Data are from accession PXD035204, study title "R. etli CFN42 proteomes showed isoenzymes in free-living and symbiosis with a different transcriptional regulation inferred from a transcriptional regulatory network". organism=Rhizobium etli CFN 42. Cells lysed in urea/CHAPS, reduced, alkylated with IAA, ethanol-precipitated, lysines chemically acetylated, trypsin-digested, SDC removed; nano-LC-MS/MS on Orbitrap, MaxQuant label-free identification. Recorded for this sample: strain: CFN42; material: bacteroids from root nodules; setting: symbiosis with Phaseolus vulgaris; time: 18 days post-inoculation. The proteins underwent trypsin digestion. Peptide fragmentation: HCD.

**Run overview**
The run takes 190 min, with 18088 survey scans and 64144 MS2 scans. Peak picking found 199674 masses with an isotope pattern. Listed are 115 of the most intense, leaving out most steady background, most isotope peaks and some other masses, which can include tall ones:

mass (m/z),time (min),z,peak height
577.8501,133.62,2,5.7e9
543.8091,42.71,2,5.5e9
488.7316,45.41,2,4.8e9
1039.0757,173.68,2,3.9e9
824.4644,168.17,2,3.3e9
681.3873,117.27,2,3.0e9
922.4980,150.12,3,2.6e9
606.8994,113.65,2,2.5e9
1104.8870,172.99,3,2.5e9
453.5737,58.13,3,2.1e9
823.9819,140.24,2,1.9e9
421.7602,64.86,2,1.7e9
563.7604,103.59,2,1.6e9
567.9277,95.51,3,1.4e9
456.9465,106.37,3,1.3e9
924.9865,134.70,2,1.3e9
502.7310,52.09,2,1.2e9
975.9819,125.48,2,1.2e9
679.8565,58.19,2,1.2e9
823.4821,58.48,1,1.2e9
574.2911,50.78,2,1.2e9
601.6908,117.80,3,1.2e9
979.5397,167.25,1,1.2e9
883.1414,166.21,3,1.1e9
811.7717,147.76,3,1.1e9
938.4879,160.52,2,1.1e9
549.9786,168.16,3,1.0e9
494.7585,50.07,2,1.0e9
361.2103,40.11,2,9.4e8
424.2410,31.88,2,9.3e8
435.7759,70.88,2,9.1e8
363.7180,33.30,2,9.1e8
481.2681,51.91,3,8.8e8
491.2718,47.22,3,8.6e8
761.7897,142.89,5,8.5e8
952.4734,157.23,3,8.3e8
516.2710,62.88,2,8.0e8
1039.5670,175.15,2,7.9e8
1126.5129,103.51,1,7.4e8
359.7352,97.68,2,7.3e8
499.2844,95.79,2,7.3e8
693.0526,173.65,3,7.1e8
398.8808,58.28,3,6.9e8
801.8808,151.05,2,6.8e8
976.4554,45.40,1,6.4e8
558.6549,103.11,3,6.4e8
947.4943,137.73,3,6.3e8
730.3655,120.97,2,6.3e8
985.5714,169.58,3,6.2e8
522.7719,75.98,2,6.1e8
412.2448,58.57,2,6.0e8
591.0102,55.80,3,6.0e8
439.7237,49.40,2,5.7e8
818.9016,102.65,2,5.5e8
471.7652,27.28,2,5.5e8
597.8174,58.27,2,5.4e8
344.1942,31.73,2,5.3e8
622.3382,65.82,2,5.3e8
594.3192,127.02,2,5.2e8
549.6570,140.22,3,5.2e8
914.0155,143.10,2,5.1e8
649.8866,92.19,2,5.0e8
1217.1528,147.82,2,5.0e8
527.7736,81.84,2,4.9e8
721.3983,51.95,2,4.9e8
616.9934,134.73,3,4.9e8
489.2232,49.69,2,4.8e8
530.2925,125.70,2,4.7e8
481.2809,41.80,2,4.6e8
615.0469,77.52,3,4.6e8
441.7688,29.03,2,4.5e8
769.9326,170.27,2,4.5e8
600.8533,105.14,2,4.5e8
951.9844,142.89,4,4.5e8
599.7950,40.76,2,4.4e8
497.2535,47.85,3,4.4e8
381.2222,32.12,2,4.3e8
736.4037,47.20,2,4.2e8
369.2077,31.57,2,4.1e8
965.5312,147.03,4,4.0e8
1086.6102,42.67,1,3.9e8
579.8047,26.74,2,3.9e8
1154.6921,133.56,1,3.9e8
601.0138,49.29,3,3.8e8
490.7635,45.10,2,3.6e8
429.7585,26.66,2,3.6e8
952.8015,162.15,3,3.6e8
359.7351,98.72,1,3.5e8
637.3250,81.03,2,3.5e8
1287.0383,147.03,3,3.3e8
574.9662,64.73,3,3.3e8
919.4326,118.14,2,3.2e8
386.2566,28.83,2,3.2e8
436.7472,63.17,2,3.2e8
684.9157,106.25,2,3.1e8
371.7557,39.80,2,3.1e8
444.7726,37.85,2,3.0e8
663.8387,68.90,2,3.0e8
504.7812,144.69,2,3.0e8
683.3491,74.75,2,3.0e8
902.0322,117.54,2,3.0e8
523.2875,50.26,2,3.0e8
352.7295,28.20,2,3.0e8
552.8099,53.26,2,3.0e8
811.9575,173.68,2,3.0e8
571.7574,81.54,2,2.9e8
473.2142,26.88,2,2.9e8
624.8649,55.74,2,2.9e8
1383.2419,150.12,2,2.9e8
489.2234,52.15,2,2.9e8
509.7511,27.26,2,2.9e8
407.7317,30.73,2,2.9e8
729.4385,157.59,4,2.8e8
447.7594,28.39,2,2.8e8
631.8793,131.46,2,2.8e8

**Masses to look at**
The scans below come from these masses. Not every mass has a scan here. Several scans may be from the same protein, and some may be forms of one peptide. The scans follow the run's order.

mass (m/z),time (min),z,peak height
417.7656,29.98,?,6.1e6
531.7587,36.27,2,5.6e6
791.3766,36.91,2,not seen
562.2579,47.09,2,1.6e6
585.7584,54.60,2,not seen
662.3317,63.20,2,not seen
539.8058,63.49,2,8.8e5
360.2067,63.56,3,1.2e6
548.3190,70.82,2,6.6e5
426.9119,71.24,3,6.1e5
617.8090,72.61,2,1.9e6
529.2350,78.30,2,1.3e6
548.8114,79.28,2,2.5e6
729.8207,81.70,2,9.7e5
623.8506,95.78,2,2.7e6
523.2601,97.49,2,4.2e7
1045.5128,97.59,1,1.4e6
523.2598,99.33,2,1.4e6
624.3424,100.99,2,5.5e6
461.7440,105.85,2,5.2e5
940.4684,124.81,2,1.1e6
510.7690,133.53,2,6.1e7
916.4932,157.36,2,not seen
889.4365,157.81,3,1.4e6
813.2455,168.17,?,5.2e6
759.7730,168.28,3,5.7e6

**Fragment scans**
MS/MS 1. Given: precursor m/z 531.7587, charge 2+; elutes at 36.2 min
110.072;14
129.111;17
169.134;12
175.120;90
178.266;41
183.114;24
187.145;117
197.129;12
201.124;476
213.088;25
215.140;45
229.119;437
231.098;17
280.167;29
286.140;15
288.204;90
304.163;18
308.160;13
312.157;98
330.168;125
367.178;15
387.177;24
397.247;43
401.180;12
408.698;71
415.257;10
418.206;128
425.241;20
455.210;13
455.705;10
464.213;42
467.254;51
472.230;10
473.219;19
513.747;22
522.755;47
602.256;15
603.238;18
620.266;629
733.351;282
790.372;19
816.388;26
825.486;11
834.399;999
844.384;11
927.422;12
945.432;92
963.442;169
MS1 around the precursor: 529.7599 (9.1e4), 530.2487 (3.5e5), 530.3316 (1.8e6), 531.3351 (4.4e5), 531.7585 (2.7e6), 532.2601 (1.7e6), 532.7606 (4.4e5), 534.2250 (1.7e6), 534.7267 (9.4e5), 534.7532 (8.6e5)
Interpretation: VETLSDNER (confidence 99%)
Fragment annotation: [(834.40, "y7"), (620.27, "y5"), (201.12, "a2"), (229.12, "b2"), (733.35, "y6"), (963.44, "y8"), (418.21, "y3"), (330.17, "b3"), (187.15, "int. TL-CO"), (312.16, "b3-H2O"), (945.43, "y8-H2O"), (175.12, "y1"), (408.70, "y7-H2O 2+"), (522.76, "prec-H2O 2+"), (215.14, "int. TL"), (816.39, "y7-H2O"), (213.09, "int. ET-H2O"), (425.24, "b4-H2O"), (473.22, "y8-H2O 2+"), (603.24, "y5-NH3"), (304.16, "y2"), (231.10, "int. ET"), (602.26, "y5-H2O"), (367.18, "y6 2+"), (401.18, "y3-NH3"), (197.13, "int. TL-H2O")]

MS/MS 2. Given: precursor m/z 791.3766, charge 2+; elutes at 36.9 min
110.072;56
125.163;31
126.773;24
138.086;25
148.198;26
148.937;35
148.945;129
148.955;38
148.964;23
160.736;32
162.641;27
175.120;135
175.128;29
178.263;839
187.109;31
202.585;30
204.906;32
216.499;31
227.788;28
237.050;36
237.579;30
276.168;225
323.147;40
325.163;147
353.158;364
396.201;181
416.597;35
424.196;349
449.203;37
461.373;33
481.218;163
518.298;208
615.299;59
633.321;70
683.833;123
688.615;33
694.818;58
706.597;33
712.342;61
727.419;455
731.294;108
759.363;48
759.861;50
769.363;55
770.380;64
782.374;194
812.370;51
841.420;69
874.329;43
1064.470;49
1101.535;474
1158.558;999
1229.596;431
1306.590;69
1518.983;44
Interpretation: TGGHAGPYAHDLETR (confidence 99%)
Fragment annotation: [(1158.56, "y10"), (1101.54, "y9"), (1229.60, "y11"), (353.16, "b4"), (424.20, "b5"), (276.17, "y2"), (518.30, "y4"), (782.37, "prec-H2O 2+"), (396.20, "a5"), (481.22, "b6"), (325.16, "a4"), (175.12, "y1"), (683.83, "y12 2+"), (633.32, "y5"), (841.42, "y7"), (1306.59, "b13"), (770.38, "y6"), (712.34, "y13 2+"), (615.30, "y11 2+"), (110.07, "Imm-H"), (812.37, "b9"), (1064.47, "b11"), (323.15, "int. GGHA")]

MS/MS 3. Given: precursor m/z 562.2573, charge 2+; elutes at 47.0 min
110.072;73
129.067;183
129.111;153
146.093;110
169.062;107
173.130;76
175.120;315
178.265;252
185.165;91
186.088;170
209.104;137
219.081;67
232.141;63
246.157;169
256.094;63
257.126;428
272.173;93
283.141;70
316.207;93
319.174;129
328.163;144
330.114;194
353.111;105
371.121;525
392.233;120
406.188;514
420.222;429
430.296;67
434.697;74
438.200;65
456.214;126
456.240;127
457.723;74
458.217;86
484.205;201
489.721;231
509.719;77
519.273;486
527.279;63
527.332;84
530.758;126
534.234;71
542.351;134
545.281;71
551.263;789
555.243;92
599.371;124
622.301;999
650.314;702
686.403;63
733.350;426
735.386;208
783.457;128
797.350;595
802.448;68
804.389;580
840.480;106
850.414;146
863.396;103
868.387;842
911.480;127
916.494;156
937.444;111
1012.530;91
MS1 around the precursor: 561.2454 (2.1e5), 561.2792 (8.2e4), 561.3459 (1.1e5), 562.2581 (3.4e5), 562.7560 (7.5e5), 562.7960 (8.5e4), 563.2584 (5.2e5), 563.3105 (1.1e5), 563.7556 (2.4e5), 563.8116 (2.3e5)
Interpretation: EGSN(+0.98)LAMTSGR (confidence 99%)
Fragment annotation: [(622.30, "y6"), (551.26, "y5"), (371.12, "b4-H2O"), (420.22, "y4"), (175.12, "y1"), (735.39, "y7"), (484.21, "b5-H2O"), (850.41, "y8"), (319.17, "y3"), (937.44, "y9"), (169.06, "b2-H2O"), (555.24, "b6-H2O"), (534.23, "y5-NH3"), (232.14, "y2"), (256.09, "b3-H2O")]

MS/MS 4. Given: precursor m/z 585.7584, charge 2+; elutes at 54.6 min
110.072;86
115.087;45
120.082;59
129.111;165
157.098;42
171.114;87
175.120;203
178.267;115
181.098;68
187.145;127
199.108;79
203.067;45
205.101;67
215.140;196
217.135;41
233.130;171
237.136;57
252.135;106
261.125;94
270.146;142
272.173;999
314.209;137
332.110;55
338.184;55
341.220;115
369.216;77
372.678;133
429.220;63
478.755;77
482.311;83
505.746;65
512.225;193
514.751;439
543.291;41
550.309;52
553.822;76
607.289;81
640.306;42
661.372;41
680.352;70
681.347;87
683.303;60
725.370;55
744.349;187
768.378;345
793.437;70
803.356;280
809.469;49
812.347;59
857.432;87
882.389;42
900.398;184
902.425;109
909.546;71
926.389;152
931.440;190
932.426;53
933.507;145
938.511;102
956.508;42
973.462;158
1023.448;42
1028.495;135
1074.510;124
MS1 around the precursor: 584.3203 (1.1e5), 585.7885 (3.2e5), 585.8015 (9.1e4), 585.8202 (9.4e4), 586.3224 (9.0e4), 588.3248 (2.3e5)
Interpretation: FPNESEEYR (confidence 90%)
Fragment annotation: [(175.12, "y1"), (512.23, "y8 2+"), (926.39, "y7"), (683.30, "y5"), (120.08, "Imm-F"), (812.35, "y6"), (338.18, "y2"), (1023.45, "y8"), (217.14, "a2")]
Likely co-fragmented peptide: TLVIHEVM(+15.99)GR (2+), giving b2 215.14, b3 314.21, y5 607.29, y6 744.35, y7 857.43, y8 956.51

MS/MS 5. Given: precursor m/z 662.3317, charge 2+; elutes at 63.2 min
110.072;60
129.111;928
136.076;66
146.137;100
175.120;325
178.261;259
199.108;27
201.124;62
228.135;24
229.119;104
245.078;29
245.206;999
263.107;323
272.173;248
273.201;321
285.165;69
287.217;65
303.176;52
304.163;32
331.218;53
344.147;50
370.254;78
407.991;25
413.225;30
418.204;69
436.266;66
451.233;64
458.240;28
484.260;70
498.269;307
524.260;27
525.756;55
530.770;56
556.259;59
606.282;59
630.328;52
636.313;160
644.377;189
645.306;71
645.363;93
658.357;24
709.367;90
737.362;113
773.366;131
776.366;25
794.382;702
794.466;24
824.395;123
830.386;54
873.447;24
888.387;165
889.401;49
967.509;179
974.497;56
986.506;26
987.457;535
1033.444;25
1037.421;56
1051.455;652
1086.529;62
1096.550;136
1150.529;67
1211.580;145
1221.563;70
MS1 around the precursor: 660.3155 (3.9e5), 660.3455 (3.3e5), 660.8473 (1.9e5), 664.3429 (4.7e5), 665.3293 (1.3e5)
Interpretation: none found

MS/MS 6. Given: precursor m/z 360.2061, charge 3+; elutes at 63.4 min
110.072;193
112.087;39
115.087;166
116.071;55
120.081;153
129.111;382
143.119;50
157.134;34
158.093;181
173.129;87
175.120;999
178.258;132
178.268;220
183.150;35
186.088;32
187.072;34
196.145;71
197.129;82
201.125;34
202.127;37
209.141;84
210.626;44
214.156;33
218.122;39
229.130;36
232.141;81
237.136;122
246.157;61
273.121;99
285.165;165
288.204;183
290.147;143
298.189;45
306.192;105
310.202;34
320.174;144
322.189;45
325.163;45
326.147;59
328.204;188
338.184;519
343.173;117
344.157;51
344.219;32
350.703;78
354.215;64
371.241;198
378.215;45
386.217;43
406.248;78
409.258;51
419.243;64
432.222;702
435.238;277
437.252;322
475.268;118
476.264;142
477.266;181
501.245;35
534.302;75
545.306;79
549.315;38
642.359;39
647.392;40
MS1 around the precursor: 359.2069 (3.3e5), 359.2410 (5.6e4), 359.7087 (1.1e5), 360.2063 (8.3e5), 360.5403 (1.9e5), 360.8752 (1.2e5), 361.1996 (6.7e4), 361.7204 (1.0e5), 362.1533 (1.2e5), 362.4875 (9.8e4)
Interpretation: SIHVPLAADR (confidence 99%)
Fragment annotation: [(175.12, "y1"), (432.22, "y4"), (338.18, "b3"), (437.25, "b4"), (110.07, "Imm-H"), (158.09, "y1-NH3"), (320.17, "b3-H2O"), (290.15, "y2"), (237.14, "int. HV"), (343.17, "y3-H2O"), (273.12, "y2-NH3"), (173.13, "a2"), (209.14, "int. HV-CO"), (197.13, "int. VP"), (545.31, "y5"), (534.30, "b5"), (419.24, "b4-H2O"), (409.26, "a4"), (344.16, "y3-NH3"), (647.39, "b6"), (112.09, "Imm-R-NH3"), (642.36, "y6"), (187.07, "int. AD"), (201.13, "b2")]

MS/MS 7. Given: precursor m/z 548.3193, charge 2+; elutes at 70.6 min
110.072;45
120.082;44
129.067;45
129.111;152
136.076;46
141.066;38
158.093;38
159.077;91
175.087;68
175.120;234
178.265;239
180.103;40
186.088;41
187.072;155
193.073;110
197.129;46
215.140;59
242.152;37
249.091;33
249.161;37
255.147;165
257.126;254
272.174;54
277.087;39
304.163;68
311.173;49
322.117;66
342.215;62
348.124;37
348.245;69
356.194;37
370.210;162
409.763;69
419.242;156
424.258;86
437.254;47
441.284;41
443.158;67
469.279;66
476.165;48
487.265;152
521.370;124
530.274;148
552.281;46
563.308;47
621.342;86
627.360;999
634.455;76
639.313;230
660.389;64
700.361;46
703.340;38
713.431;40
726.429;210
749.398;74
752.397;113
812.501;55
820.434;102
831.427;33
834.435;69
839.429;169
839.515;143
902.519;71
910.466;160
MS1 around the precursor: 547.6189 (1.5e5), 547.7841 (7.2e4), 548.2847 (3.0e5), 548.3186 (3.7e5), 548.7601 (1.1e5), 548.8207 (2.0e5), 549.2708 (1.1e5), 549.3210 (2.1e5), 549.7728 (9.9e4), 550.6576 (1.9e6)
Interpretation: AGQLVPINGAR (confidence 99%)
Fragment annotation: [(627.36, "y6"), (257.13, "b3"), (175.12, "y1"), (726.43, "y7"), (370.21, "b4"), (839.52, "y8"), (424.26, "int. VPIN"), (469.28, "b5"), (342.22, "a4"), (129.07, "b2"), (441.28, "a5"), (158.09, "y1-NH3"), (356.19, "int. INGA")]
Likely co-fragmented peptide: GEASLSDVYR (2+), giving b2 187.07, y3 437.25, y4 552.28, y5 639.31, y6 752.40, y7 839.43, y8 910.47

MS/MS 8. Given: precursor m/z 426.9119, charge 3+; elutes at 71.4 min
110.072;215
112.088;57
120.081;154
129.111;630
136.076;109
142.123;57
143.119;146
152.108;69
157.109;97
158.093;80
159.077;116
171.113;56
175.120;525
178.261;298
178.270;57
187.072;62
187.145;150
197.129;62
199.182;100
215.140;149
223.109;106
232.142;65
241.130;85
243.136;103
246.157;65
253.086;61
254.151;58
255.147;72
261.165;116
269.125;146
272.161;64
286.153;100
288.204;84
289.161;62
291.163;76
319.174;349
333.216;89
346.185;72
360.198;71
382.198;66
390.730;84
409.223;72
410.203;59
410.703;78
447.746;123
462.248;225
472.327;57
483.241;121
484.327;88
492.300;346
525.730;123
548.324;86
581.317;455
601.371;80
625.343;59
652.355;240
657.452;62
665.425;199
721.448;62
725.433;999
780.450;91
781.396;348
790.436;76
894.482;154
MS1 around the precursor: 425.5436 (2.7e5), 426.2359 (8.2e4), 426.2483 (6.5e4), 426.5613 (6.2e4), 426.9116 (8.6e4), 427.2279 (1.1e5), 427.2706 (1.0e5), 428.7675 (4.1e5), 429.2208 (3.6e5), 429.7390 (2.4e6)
Interpretation: LTGLLEAPHTAR (confidence 99%)
Fragment annotation: [(175.12, "y1"), (581.32, "y5"), (781.40, "y7"), (652.36, "y6"), (110.07, "Imm-H"), (894.48, "y8"), (187.15, "a2"), (215.14, "b2"), (447.75, "y8 2+"), (157.11, "y1-H2O"), (158.09, "y1-NH3"), (291.16, "y5 2+"), (382.20, "y7-H2O 2+"), (246.16, "y2"), (272.16, "b3"), (197.13, "b2-H2O"), (254.15, "b3-H2O"), (112.09, "Imm-R-NH3")]

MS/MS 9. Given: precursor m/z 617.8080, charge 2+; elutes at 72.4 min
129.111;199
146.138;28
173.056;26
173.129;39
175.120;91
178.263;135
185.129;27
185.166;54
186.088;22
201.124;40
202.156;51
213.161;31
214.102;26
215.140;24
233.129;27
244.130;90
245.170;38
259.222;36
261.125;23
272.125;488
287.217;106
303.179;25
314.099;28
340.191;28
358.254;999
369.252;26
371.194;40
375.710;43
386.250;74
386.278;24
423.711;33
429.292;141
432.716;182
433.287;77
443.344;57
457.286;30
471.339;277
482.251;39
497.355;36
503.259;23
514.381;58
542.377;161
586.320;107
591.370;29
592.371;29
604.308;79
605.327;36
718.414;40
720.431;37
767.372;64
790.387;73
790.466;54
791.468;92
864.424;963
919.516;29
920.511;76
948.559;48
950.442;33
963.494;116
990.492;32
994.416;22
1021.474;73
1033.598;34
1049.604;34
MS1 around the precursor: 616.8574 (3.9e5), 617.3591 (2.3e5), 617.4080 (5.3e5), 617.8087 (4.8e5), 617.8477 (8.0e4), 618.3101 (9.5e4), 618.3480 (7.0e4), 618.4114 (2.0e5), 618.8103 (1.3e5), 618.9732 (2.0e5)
Interpretation: DGVVPYTAQER (confidence 99%)
Fragment annotation: [(864.42, "y7"), (272.13, "b3"), (432.72, "y7 2+"), (963.49, "y8"), (175.12, "y1"), (244.13, "a3"), (604.31, "y5"), (767.37, "y6"), (371.19, "b4"), (482.25, "y8 2+"), (423.71, "y7-H2O 2+"), (173.06, "b2"), (503.26, "y4")]

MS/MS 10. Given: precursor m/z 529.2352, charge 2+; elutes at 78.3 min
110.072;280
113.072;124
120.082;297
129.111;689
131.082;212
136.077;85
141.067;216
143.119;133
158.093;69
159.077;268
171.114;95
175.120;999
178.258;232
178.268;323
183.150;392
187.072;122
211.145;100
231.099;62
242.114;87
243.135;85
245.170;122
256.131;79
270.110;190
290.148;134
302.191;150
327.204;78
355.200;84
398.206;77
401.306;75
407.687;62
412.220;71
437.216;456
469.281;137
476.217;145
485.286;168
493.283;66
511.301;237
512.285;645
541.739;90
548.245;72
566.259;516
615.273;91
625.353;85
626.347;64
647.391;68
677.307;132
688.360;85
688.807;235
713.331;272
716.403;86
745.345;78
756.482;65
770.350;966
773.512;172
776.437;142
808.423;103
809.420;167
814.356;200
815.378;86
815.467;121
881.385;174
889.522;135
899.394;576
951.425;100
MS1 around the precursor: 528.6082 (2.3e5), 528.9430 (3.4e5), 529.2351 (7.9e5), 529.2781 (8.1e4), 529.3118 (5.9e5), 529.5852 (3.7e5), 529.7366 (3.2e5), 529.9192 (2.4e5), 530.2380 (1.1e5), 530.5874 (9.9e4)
Interpretation: GTEGFEFDR (confidence 99%)
Fragment annotation: [(175.12, "y1"), (770.35, "y6"), (899.39, "y7"), (566.26, "y4"), (437.22, "y3"), (120.08, "Imm-F"), (713.33, "y5"), (159.08, "b2"), (141.07, "b2-H2O"), (131.08, "a2"), (270.11, "b3-H2O"), (881.39, "y7-H2O"), (290.15, "y2"), (187.07, "int. EG"), (548.25, "y4-H2O"), (158.09, "y1-NH3"), (231.10, "int. TE")]

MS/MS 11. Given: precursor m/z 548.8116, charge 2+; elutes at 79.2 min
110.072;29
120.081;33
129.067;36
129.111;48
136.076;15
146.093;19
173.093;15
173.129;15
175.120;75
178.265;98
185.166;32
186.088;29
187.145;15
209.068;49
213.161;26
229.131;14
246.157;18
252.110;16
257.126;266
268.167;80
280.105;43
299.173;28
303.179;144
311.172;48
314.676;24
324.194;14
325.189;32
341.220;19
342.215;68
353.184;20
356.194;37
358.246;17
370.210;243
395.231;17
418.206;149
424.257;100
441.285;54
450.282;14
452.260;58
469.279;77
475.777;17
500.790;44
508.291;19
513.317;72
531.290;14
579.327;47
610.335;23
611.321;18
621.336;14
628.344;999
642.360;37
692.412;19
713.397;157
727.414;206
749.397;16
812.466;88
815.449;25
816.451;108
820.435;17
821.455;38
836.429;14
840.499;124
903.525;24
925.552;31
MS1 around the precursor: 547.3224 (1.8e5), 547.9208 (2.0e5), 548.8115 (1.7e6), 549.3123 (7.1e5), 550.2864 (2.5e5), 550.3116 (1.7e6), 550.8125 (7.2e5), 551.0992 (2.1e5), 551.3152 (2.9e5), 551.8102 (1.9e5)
Relative to scan 7, the neutral mass is about 0.98 Da heavier. Recurring here: scan 7's b2, b3, b4, b5 and y1. Moved by the same mass: that scan's y6 to 628.34, y7 to 727.41, y8 to 840.50.
Interpretation: AGQLVPIN(+0.98)GAR (confidence 99%)
Fragment annotation: [(628.34, "y6"), (257.13, "b3"), (370.21, "b4"), (727.41, "y7"), (418.21, "y4"), (303.18, "y3"), (840.50, "y8"), (469.28, "b5"), (175.12, "y1"), (342.22, "a4"), (441.29, "a5"), (129.07, "b2"), (185.17, "int. LV-CO"), (186.09, "int. GQ"), (299.17, "int. GQL"), (213.16, "int. LV"), (314.68, "y6 2+"), (353.18, "b4-NH3"), (341.22, "int. QLV"), (611.32, "y6-NH3"), (246.16, "y2"), (229.13, "a3"), (531.29, "y5")]

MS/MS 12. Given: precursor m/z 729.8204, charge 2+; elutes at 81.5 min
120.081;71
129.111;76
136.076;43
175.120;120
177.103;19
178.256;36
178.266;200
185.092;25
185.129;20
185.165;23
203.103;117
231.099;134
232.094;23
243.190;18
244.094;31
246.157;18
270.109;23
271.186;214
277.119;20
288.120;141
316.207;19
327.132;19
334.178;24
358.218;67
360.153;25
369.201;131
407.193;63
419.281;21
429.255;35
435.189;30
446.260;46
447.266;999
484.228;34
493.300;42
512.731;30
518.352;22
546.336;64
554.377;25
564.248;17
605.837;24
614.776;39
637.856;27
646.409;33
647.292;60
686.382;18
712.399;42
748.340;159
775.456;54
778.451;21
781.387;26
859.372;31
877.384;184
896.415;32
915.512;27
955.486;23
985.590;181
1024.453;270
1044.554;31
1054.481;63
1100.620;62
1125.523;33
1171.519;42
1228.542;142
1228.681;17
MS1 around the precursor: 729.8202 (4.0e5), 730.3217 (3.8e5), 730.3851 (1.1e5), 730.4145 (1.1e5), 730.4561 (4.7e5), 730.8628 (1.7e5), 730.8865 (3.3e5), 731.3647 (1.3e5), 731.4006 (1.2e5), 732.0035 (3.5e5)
Interpretation: TEGFFETYDGHR (confidence 99%)
Fragment annotation: [(1024.45, "y8"), (877.38, "y7"), (748.34, "y6"), (1228.54, "y10"), (288.12, "b3"), (231.10, "b2"), (369.20, "y3"), (175.12, "y1"), (203.10, "a2"), (120.08, "Imm-F"), (407.19, "a4"), (647.29, "y5"), (136.08, "Imm-Y"), (1171.52, "y9"), (614.78, "y10 2+"), (484.23, "y4"), (859.37, "y7-H2O"), (435.19, "b4"), (512.73, "y8 2+"), (270.11, "b3-H2O"), (564.25, "b5-H2O")]

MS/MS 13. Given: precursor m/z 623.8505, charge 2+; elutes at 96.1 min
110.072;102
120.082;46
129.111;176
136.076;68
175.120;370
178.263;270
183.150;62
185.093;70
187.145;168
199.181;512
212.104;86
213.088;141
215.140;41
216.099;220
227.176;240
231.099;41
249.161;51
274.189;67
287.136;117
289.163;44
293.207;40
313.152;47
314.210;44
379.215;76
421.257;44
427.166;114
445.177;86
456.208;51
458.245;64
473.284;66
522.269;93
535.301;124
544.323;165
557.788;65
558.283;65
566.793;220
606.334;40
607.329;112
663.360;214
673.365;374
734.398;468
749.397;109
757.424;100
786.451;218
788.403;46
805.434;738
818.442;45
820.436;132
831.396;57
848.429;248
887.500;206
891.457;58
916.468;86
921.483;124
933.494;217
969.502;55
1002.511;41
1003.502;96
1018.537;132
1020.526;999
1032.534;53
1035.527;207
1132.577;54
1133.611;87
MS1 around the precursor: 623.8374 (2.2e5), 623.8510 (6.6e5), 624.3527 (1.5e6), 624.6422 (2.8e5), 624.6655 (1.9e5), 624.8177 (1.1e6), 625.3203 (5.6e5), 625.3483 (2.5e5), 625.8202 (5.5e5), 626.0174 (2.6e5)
Interpretation: LLSQAAQNFVR (confidence 99%)
Fragment annotation: [(1020.53, "y9"), (805.43, "y7"), (199.18, "a2"), (734.40, "y6"), (175.12, "y1"), (227.18, "b2"), (216.10, "int. SQ"), (933.49, "y8"), (663.36, "y5"), (535.30, "y4"), (287.14, "int. SQA"), (1003.50, "y9-NH3"), (1133.61, "y10"), (916.47, "y8-NH3"), (274.19, "y2"), (788.40, "y7-NH3"), (120.08, "Imm-F"), (314.21, "b3"), (421.26, "y3"), (1002.51, "y9-H2O")]
Likely co-fragmented peptide: ETMTIEAAINR (2+), giving b2 231.10, y2 289.16, y4 473.28, y5 544.32, y6 673.37, y7 786.45, y8 887.50, y9 1018.54

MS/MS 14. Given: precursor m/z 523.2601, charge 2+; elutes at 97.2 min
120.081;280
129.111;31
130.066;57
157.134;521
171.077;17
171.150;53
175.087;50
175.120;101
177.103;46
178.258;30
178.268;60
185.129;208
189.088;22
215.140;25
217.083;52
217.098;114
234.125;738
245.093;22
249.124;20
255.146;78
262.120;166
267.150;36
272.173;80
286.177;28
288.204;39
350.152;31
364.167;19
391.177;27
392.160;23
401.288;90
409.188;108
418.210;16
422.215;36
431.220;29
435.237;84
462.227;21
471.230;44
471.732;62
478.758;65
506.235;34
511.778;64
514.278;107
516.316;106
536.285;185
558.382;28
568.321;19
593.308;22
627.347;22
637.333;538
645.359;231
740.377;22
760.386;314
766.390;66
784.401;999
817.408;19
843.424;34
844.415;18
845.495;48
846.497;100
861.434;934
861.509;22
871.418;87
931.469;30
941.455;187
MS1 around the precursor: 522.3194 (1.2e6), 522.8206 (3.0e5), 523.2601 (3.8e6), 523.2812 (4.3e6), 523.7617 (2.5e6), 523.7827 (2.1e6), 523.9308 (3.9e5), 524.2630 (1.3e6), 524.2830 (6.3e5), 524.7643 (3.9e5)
Interpretation: NFFTTYPR (confidence 99%)
Fragment annotation: [(784.40, "y6"), (234.13, "a2"), (637.33, "y5"), (120.08, "Imm-F"), (536.29, "y4"), (262.12, "b2"), (409.19, "b3"), (175.12, "y1"), (435.24, "y3"), (272.17, "y2"), (255.15, "y2-NH3"), (766.39, "y6-H2O"), (931.47, "y7"), (391.18, "b3-H2O"), (392.16, "b3-NH3"), (245.09, "b2-NH3"), (249.12, "int. FT"), (418.21, "y3-NH3")]
Likely co-fragmented peptide: ALTDEDLLR (2+), giving b2 185.13, b3 286.18, y2 288.20, y3 401.29, y4 516.32, y5 645.36, y6 760.39, y7 861.43

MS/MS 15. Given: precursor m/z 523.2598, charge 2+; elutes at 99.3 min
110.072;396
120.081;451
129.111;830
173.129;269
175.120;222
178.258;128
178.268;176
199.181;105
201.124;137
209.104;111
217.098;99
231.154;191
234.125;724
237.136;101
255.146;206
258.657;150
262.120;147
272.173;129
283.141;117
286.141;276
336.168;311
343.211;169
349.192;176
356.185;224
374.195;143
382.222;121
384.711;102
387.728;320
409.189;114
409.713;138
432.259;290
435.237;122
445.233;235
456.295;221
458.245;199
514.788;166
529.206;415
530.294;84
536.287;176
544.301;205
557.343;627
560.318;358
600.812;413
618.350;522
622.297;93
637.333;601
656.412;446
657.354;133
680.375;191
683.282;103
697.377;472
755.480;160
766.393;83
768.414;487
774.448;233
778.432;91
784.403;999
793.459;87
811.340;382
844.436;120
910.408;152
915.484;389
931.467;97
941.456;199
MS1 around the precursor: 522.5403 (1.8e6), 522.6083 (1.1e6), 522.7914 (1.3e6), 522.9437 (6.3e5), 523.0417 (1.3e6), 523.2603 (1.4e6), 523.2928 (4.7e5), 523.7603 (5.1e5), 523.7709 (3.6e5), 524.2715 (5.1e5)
Same precursor as scan 14, but 2 min later. The peaks in common include that scan's b3, y1, y2, y3, y4, y5, y6 and y7.
Interpretation: NFFTTYPR (confidence 99%)
Fragment annotation: [(784.40, "y6"), (234.13, "a2"), (637.33, "y5"), (120.08, "Imm-F"), (175.12, "y1"), (255.15, "y2-NH3"), (536.29, "y4"), (262.12, "b2"), (272.17, "y2"), (435.24, "y3"), (409.19, "b3"), (931.47, "y7"), (766.39, "y6-H2O")]

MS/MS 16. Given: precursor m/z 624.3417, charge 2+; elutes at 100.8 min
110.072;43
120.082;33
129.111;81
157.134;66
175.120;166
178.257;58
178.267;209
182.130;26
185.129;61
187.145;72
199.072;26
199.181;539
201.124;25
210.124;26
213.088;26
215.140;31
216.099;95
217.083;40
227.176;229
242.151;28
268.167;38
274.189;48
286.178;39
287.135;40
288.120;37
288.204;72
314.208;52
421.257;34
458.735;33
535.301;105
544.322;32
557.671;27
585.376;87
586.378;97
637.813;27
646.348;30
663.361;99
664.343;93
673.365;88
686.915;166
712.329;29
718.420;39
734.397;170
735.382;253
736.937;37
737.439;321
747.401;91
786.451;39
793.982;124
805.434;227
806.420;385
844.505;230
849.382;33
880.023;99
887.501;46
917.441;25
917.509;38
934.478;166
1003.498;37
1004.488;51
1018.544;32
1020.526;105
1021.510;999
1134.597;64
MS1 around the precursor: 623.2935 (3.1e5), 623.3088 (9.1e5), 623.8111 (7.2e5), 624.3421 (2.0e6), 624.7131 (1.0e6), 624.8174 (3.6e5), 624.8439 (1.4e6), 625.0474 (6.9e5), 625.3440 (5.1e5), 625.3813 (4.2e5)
Against scan 13, this peptide measures about 0.98 Da heavier. Shared peaks include scan 13's b2, b3, y1, y2, y3 and y4. Shifted by that mass: that scan's y5 to 664.34, y6 to 735.38, y7 to 806.42, y8 to 934.48, y9 to 1021.51.
Interpretation: LLSQAAQ(+0.98)NFVR (confidence 85%) / LLSQ(+0.98)AAQNFVR (confidence 10%)
Fragment annotation for the leading candidate: [(1021.51, "y9"), (199.18, "a2"), (806.42, "y7"), (735.38, "y6"), (227.18, "b2"), (934.48, "y8"), (175.12, "y1"), (535.30, "y4"), (216.10, "int. SQ"), (664.34, "y5"), (1134.60, "y10"), (314.21, "b3"), (1004.49, "y9-NH3"), (274.19, "y2"), (287.14, "int. SQA"), (1003.50, "y9-H2O"), (421.26, "y3"), (120.08, "Imm-F"), (201.12, "int. LS")]

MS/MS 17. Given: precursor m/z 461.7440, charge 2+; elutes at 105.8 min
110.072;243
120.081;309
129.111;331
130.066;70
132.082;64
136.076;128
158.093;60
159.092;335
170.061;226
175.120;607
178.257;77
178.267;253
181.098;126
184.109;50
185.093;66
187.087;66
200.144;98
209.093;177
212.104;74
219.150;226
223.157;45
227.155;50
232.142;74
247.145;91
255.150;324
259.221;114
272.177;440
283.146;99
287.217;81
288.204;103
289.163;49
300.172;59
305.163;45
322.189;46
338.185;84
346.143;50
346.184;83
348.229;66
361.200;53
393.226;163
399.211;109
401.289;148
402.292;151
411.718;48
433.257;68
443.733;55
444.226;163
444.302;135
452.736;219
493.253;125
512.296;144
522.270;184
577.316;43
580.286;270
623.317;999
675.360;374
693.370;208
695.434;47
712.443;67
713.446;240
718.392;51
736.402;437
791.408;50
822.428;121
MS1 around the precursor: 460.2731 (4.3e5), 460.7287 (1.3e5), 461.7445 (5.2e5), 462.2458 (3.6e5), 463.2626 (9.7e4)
Interpretation: WLTEAFR (confidence 99%)
Fragment annotation: [(623.32, "y5"), (175.12, "y1"), (272.18, "a2"), (736.40, "y6"), (159.09, "Imm-W"), (120.08, "Imm-F"), (452.74, "prec-H2O 2+"), (522.27, "y4"), (393.23, "y3"), (158.09, "y1-NH3"), (300.17, "b2"), (718.39, "y6-H2O"), (322.19, "y2"), (305.16, "y2-NH3")]

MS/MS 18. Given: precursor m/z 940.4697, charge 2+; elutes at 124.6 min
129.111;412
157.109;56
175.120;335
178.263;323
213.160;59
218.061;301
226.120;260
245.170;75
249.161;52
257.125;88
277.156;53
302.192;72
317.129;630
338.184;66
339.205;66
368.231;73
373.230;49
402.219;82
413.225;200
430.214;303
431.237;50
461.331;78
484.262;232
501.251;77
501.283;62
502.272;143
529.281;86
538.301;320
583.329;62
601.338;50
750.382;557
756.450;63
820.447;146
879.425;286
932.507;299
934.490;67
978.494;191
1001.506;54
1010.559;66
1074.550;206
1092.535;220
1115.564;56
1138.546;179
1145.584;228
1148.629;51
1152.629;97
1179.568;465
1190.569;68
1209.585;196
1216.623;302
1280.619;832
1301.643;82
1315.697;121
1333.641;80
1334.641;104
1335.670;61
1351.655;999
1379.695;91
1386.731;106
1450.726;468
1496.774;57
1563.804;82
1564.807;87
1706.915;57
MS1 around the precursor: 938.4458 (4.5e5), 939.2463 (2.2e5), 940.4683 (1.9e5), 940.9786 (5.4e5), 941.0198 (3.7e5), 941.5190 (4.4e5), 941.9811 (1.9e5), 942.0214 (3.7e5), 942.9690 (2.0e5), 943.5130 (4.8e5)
Interpretation: GC(+57.02)VLVATSNVEPDSLYR (confidence 99%)
Fragment annotation: [(1351.66, "y12"), (1280.62, "y11"), (317.13, "b3"), (750.38, "y6"), (1450.73, "y13"), (1179.57, "y10"), (175.12, "y1"), (538.30, "y4"), (430.21, "b4"), (218.06, "b2"), (879.43, "y7"), (1092.54, "y9"), (978.49, "y8"), (1334.64, "y12-NH3"), (1564.81, "y14 isotope"), (529.28, "b5"), (402.22, "a4"), (1563.80, "y14"), (1333.64, "y12-H2O"), (338.18, "y2"), (213.16, "int. VL"), (157.11, "y1-H2O"), (1001.51, "b10"), (277.16, "int. LY"), (249.16, "int. LY-CO")]

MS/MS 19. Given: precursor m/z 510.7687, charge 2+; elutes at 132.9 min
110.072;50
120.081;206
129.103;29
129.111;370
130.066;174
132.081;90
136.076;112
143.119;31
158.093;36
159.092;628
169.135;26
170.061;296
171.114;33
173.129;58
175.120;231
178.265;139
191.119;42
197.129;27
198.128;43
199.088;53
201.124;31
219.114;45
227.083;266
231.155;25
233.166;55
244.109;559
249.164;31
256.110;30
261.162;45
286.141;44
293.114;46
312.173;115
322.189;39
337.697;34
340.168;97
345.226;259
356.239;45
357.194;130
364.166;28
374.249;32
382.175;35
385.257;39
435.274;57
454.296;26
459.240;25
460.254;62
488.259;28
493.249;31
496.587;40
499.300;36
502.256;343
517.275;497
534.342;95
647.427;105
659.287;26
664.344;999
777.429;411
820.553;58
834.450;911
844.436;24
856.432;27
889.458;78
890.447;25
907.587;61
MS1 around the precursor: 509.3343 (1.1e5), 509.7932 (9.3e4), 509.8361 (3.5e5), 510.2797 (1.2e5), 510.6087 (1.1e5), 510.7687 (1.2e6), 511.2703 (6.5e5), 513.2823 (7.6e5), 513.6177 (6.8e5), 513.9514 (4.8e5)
Interpretation: WGLFGDAVR (confidence 99%)
Fragment annotation: [(664.34, "y6"), (834.45, "y8"), (159.09, "Imm-W"), (244.11, "b2"), (517.28, "y5"), (777.43, "y7"), (502.26, "prec-NH3 2+"), (345.23, "y3"), (175.12, "y1"), (120.08, "Imm-F"), (357.19, "b3"), (460.25, "y4"), (233.17, "int. LF-CO"), (261.16, "int. LF"), (286.14, "int. DAV"), (158.09, "y1-NH3"), (171.11, "int. GL"), (143.12, "int. GL-CO")]

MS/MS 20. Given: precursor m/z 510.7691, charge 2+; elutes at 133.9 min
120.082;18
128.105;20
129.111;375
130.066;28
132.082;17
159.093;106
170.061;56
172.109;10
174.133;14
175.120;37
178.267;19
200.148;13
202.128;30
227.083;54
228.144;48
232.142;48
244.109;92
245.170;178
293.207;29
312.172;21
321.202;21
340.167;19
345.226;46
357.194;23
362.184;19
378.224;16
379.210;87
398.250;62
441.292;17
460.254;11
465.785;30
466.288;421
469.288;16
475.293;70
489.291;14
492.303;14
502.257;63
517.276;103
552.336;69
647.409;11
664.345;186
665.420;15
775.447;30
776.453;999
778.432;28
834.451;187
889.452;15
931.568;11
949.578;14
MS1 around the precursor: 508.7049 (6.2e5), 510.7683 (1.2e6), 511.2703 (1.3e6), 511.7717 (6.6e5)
The same precursor as scan 19. Recurring here: that scan's b2, b3, y1, y3, y4, y5, y6 and y8.
Interpretation: WGLFGDAVR (confidence 99%)
Fragment annotation: [(834.45, "y8"), (664.35, "y6"), (159.09, "Imm-W"), (517.28, "y5"), (244.11, "b2"), (502.26, "prec-NH3 2+"), (345.23, "y3"), (175.12, "y1"), (357.19, "b3"), (120.08, "Imm-F"), (460.25, "y4")]

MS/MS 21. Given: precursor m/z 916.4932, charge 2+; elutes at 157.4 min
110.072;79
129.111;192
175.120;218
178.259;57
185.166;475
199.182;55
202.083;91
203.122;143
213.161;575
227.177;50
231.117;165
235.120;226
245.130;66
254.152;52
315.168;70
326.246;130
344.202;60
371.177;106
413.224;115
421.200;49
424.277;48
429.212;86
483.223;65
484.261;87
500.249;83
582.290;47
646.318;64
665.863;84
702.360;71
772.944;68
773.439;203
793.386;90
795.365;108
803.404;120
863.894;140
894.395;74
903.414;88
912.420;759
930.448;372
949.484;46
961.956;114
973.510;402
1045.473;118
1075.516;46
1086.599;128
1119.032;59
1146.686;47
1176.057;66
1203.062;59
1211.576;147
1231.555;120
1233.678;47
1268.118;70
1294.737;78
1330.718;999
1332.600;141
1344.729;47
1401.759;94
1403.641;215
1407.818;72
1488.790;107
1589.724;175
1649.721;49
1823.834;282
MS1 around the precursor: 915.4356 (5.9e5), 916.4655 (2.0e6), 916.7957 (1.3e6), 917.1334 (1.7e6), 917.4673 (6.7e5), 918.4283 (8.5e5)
Interpretation: MVLSAPFIGLTGQSASPR (confidence 99%)
Fragment annotation: [(1330.72, "y13"), (973.51, "y10"), (175.12, "y1"), (231.12, "b2"), (203.12, "a2"), (1086.60, "y11"), (803.40, "y8"), (413.22, "b4-H2O"), (1488.79, "y15"), (1401.76, "y14"), (484.26, "b5-H2O"), (665.86, "y13 2+"), (500.25, "y5-NH3"), (702.36, "y7"), (344.20, "b3")]
Likely co-fragmented peptide: VLIANSNLVPHWATWDHFNELDR (3+), giving b2 213.16, b3 326.25, y5 646.32, y6 793.39, y7 930.45, y8 1045.47, y9 1231.56, y10 1332.60, y11 1403.64, y12 1589.72, y14 1823.83

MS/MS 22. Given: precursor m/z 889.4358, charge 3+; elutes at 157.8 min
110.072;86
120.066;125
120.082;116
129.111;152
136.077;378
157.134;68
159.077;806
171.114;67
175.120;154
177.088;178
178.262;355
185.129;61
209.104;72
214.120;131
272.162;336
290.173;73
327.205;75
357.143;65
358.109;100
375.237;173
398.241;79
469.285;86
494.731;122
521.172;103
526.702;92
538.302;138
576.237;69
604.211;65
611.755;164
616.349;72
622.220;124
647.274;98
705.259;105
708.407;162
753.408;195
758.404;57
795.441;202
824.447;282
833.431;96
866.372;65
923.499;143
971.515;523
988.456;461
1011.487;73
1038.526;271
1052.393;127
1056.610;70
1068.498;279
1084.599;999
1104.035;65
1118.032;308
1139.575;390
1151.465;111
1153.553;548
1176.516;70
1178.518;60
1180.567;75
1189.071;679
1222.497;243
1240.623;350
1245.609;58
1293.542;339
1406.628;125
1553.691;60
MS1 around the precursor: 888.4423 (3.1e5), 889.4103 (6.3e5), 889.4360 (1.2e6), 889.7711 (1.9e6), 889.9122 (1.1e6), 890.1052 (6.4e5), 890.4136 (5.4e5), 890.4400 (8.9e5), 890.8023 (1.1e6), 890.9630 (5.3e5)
Interpretation: AAALAAFHAFIPGSDAEENHDVAALGT (confidence 99%)
Fragment annotation: [(1084.60, "b11"), (159.08, "y2-H2O"), (1189.07, "b24 2+"), (1153.55, "b23 2+"), (971.52, "b10"), (272.16, "y3-H2O"), (1118.03, "b22 2+"), (824.45, "b9"), (1068.50, "b21 2+"), (753.41, "b8"), (177.09, "y2"), (214.12, "b3"), (120.07, "y1"), (120.08, "Imm-F"), (110.07, "Imm-H"), (398.24, "b5"), (1180.57, "b24-NH3 2+"), (327.21, "b4"), (290.17, "y3"), (209.10, "int. HA"), (616.35, "b7"), (1056.61, "a11"), (157.13, "int. AL-CO"), (171.11, "int. VA"), (357.14, "int. PGSD"), (185.13, "int. AL"), (1245.61, "b25 2+")]

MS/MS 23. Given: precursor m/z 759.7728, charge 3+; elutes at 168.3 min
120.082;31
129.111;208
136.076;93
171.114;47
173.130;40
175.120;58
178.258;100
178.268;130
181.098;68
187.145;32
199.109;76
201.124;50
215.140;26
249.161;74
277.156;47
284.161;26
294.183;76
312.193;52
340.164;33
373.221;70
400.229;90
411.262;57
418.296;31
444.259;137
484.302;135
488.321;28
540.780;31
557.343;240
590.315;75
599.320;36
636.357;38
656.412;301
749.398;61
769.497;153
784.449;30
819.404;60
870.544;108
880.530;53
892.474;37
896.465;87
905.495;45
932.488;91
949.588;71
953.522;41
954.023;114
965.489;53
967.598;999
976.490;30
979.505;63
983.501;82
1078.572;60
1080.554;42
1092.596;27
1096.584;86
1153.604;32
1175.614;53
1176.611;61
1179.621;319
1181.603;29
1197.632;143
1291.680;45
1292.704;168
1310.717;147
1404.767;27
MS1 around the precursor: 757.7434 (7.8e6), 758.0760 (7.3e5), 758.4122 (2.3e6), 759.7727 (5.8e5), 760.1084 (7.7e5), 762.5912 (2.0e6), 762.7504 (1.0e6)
Interpretation: VTSPNHLFSITIPTIVIAPTR (confidence 99%)
Fragment annotation: [(967.60, "y9"), (1179.62, "b11-H2O"), (656.41, "y6"), (557.34, "y5"), (1292.70, "b12-H2O"), (769.50, "y7"), (1310.72, "b12"), (1197.63, "b11"), (444.26, "y4"), (484.30, "y9 2+"), (870.54, "y8"), (896.47, "b8"), (1096.58, "b10"), (983.50, "b9"), (199.11, "int. PT"), (294.18, "int. TIP-H2O"), (590.32, "b11-H2O 2+"), (949.59, "y9-H2O"), (373.22, "y3"), (181.10, "int. PT-H2O"), (749.40, "b7"), (1078.57, "b10-H2O"), (175.12, "y1"), (411.26, "int. PTIV"), (965.49, "b9-H2O"), (312.19, "int. TIP"), (201.12, "b2"), (171.11, "int. PT-CO"), (173.13, "a2"), (599.32, "b11 2+"), (187.15, "int. IT-CO"), (120.08, "Imm-F"), (215.14, "int. IT")]

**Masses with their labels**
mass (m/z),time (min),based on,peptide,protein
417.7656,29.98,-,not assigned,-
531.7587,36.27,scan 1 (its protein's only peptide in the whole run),VETLSDNER,Hypothetical conserved protein (Q2JYW9) (rests on one peptide)
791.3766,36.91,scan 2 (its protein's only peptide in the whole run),TGGHAGPYAHDLETR,Uncharacterized protein (Q2K542) (rests on one peptide)
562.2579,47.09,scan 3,EGSN(+0.98)LAMTSGR,Protein FixC (Q8KLB7)
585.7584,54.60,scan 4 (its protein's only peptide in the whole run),FPNESEEYR,Hypothetical conserved protein (Q2K062) (rests on one peptide)
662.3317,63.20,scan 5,not assigned,-
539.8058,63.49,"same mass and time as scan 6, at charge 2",SIHVPLAADR,ATP-binding protein (Q2K3E8)
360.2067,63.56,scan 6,SIHVPLAADR,ATP-binding protein (Q2K3E8)
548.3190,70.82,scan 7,AGQLVPINGAR,pldB
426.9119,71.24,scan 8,LTGLLEAPHTAR,Adenylate/guanylate cyclase protein (Q2K8B4)
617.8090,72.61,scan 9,DGVVPYTAQER,pldB
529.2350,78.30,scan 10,GTEGFEFDR,ATP-binding protein (Q2K3E8)
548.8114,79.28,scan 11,AGQLVPIN(+0.98)GAR,pldB
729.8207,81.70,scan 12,TEGFFETYDGHR,pldB
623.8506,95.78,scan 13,LLSQAAQNFVR,Protein FixC (Q8KLB7)
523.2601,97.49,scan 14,NFFTTYPR,Protein FixC (Q8KLB7)
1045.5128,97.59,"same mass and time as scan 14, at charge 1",NFFTTYPR,Protein FixC (Q8KLB7)
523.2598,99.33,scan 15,NFFTTYPR,Protein FixC (Q8KLB7)
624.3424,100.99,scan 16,LLSQAAQ(+0.98)NFVR (site uncertain),Protein FixC (Q8KLB7)
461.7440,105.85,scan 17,WLTEAFR,pldB
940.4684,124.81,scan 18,GC(+57.02)VLVATSNVEPDSLYR,ATP-binding protein (Q2K3E8)
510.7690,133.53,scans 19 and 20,WGLFGDAVR,Protein FixC (Q8KLB7)
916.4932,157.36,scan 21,MVLSAPFIGLTGQSASPR,pldB
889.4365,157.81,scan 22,AAALAAFHAFIPGSDAEENHDVAALGT,pldB
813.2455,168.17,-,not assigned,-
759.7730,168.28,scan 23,VTSPNHLFSITIPTIVIAPTR,pldB

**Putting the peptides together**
- Scans 3, 13, 14, 15, 16, 19 and 20: 4 peptides of Protein FixC (RHE_PD00226, Q8KLB7). These scans cover residues 316-326, 379-397 and 421-429 of its 435 residues.
- Scans 6, 10 and 18: 3 peptides of ATP-binding protein (RHE_CH03892, Q2K3E8). These scans cover residues 174-190, 267-276 and 355-363 of its 387 residues.
- Scans 7, 9, 11, 12, 17, 21, 22 and 23: 7 peptides of Lysophospholipase L2 protein (pldB, Q2K4A8). These scans cover residues 18-29, 148-165, 227-233, 238-269, 276-286 and 298-324 of its 324 residues.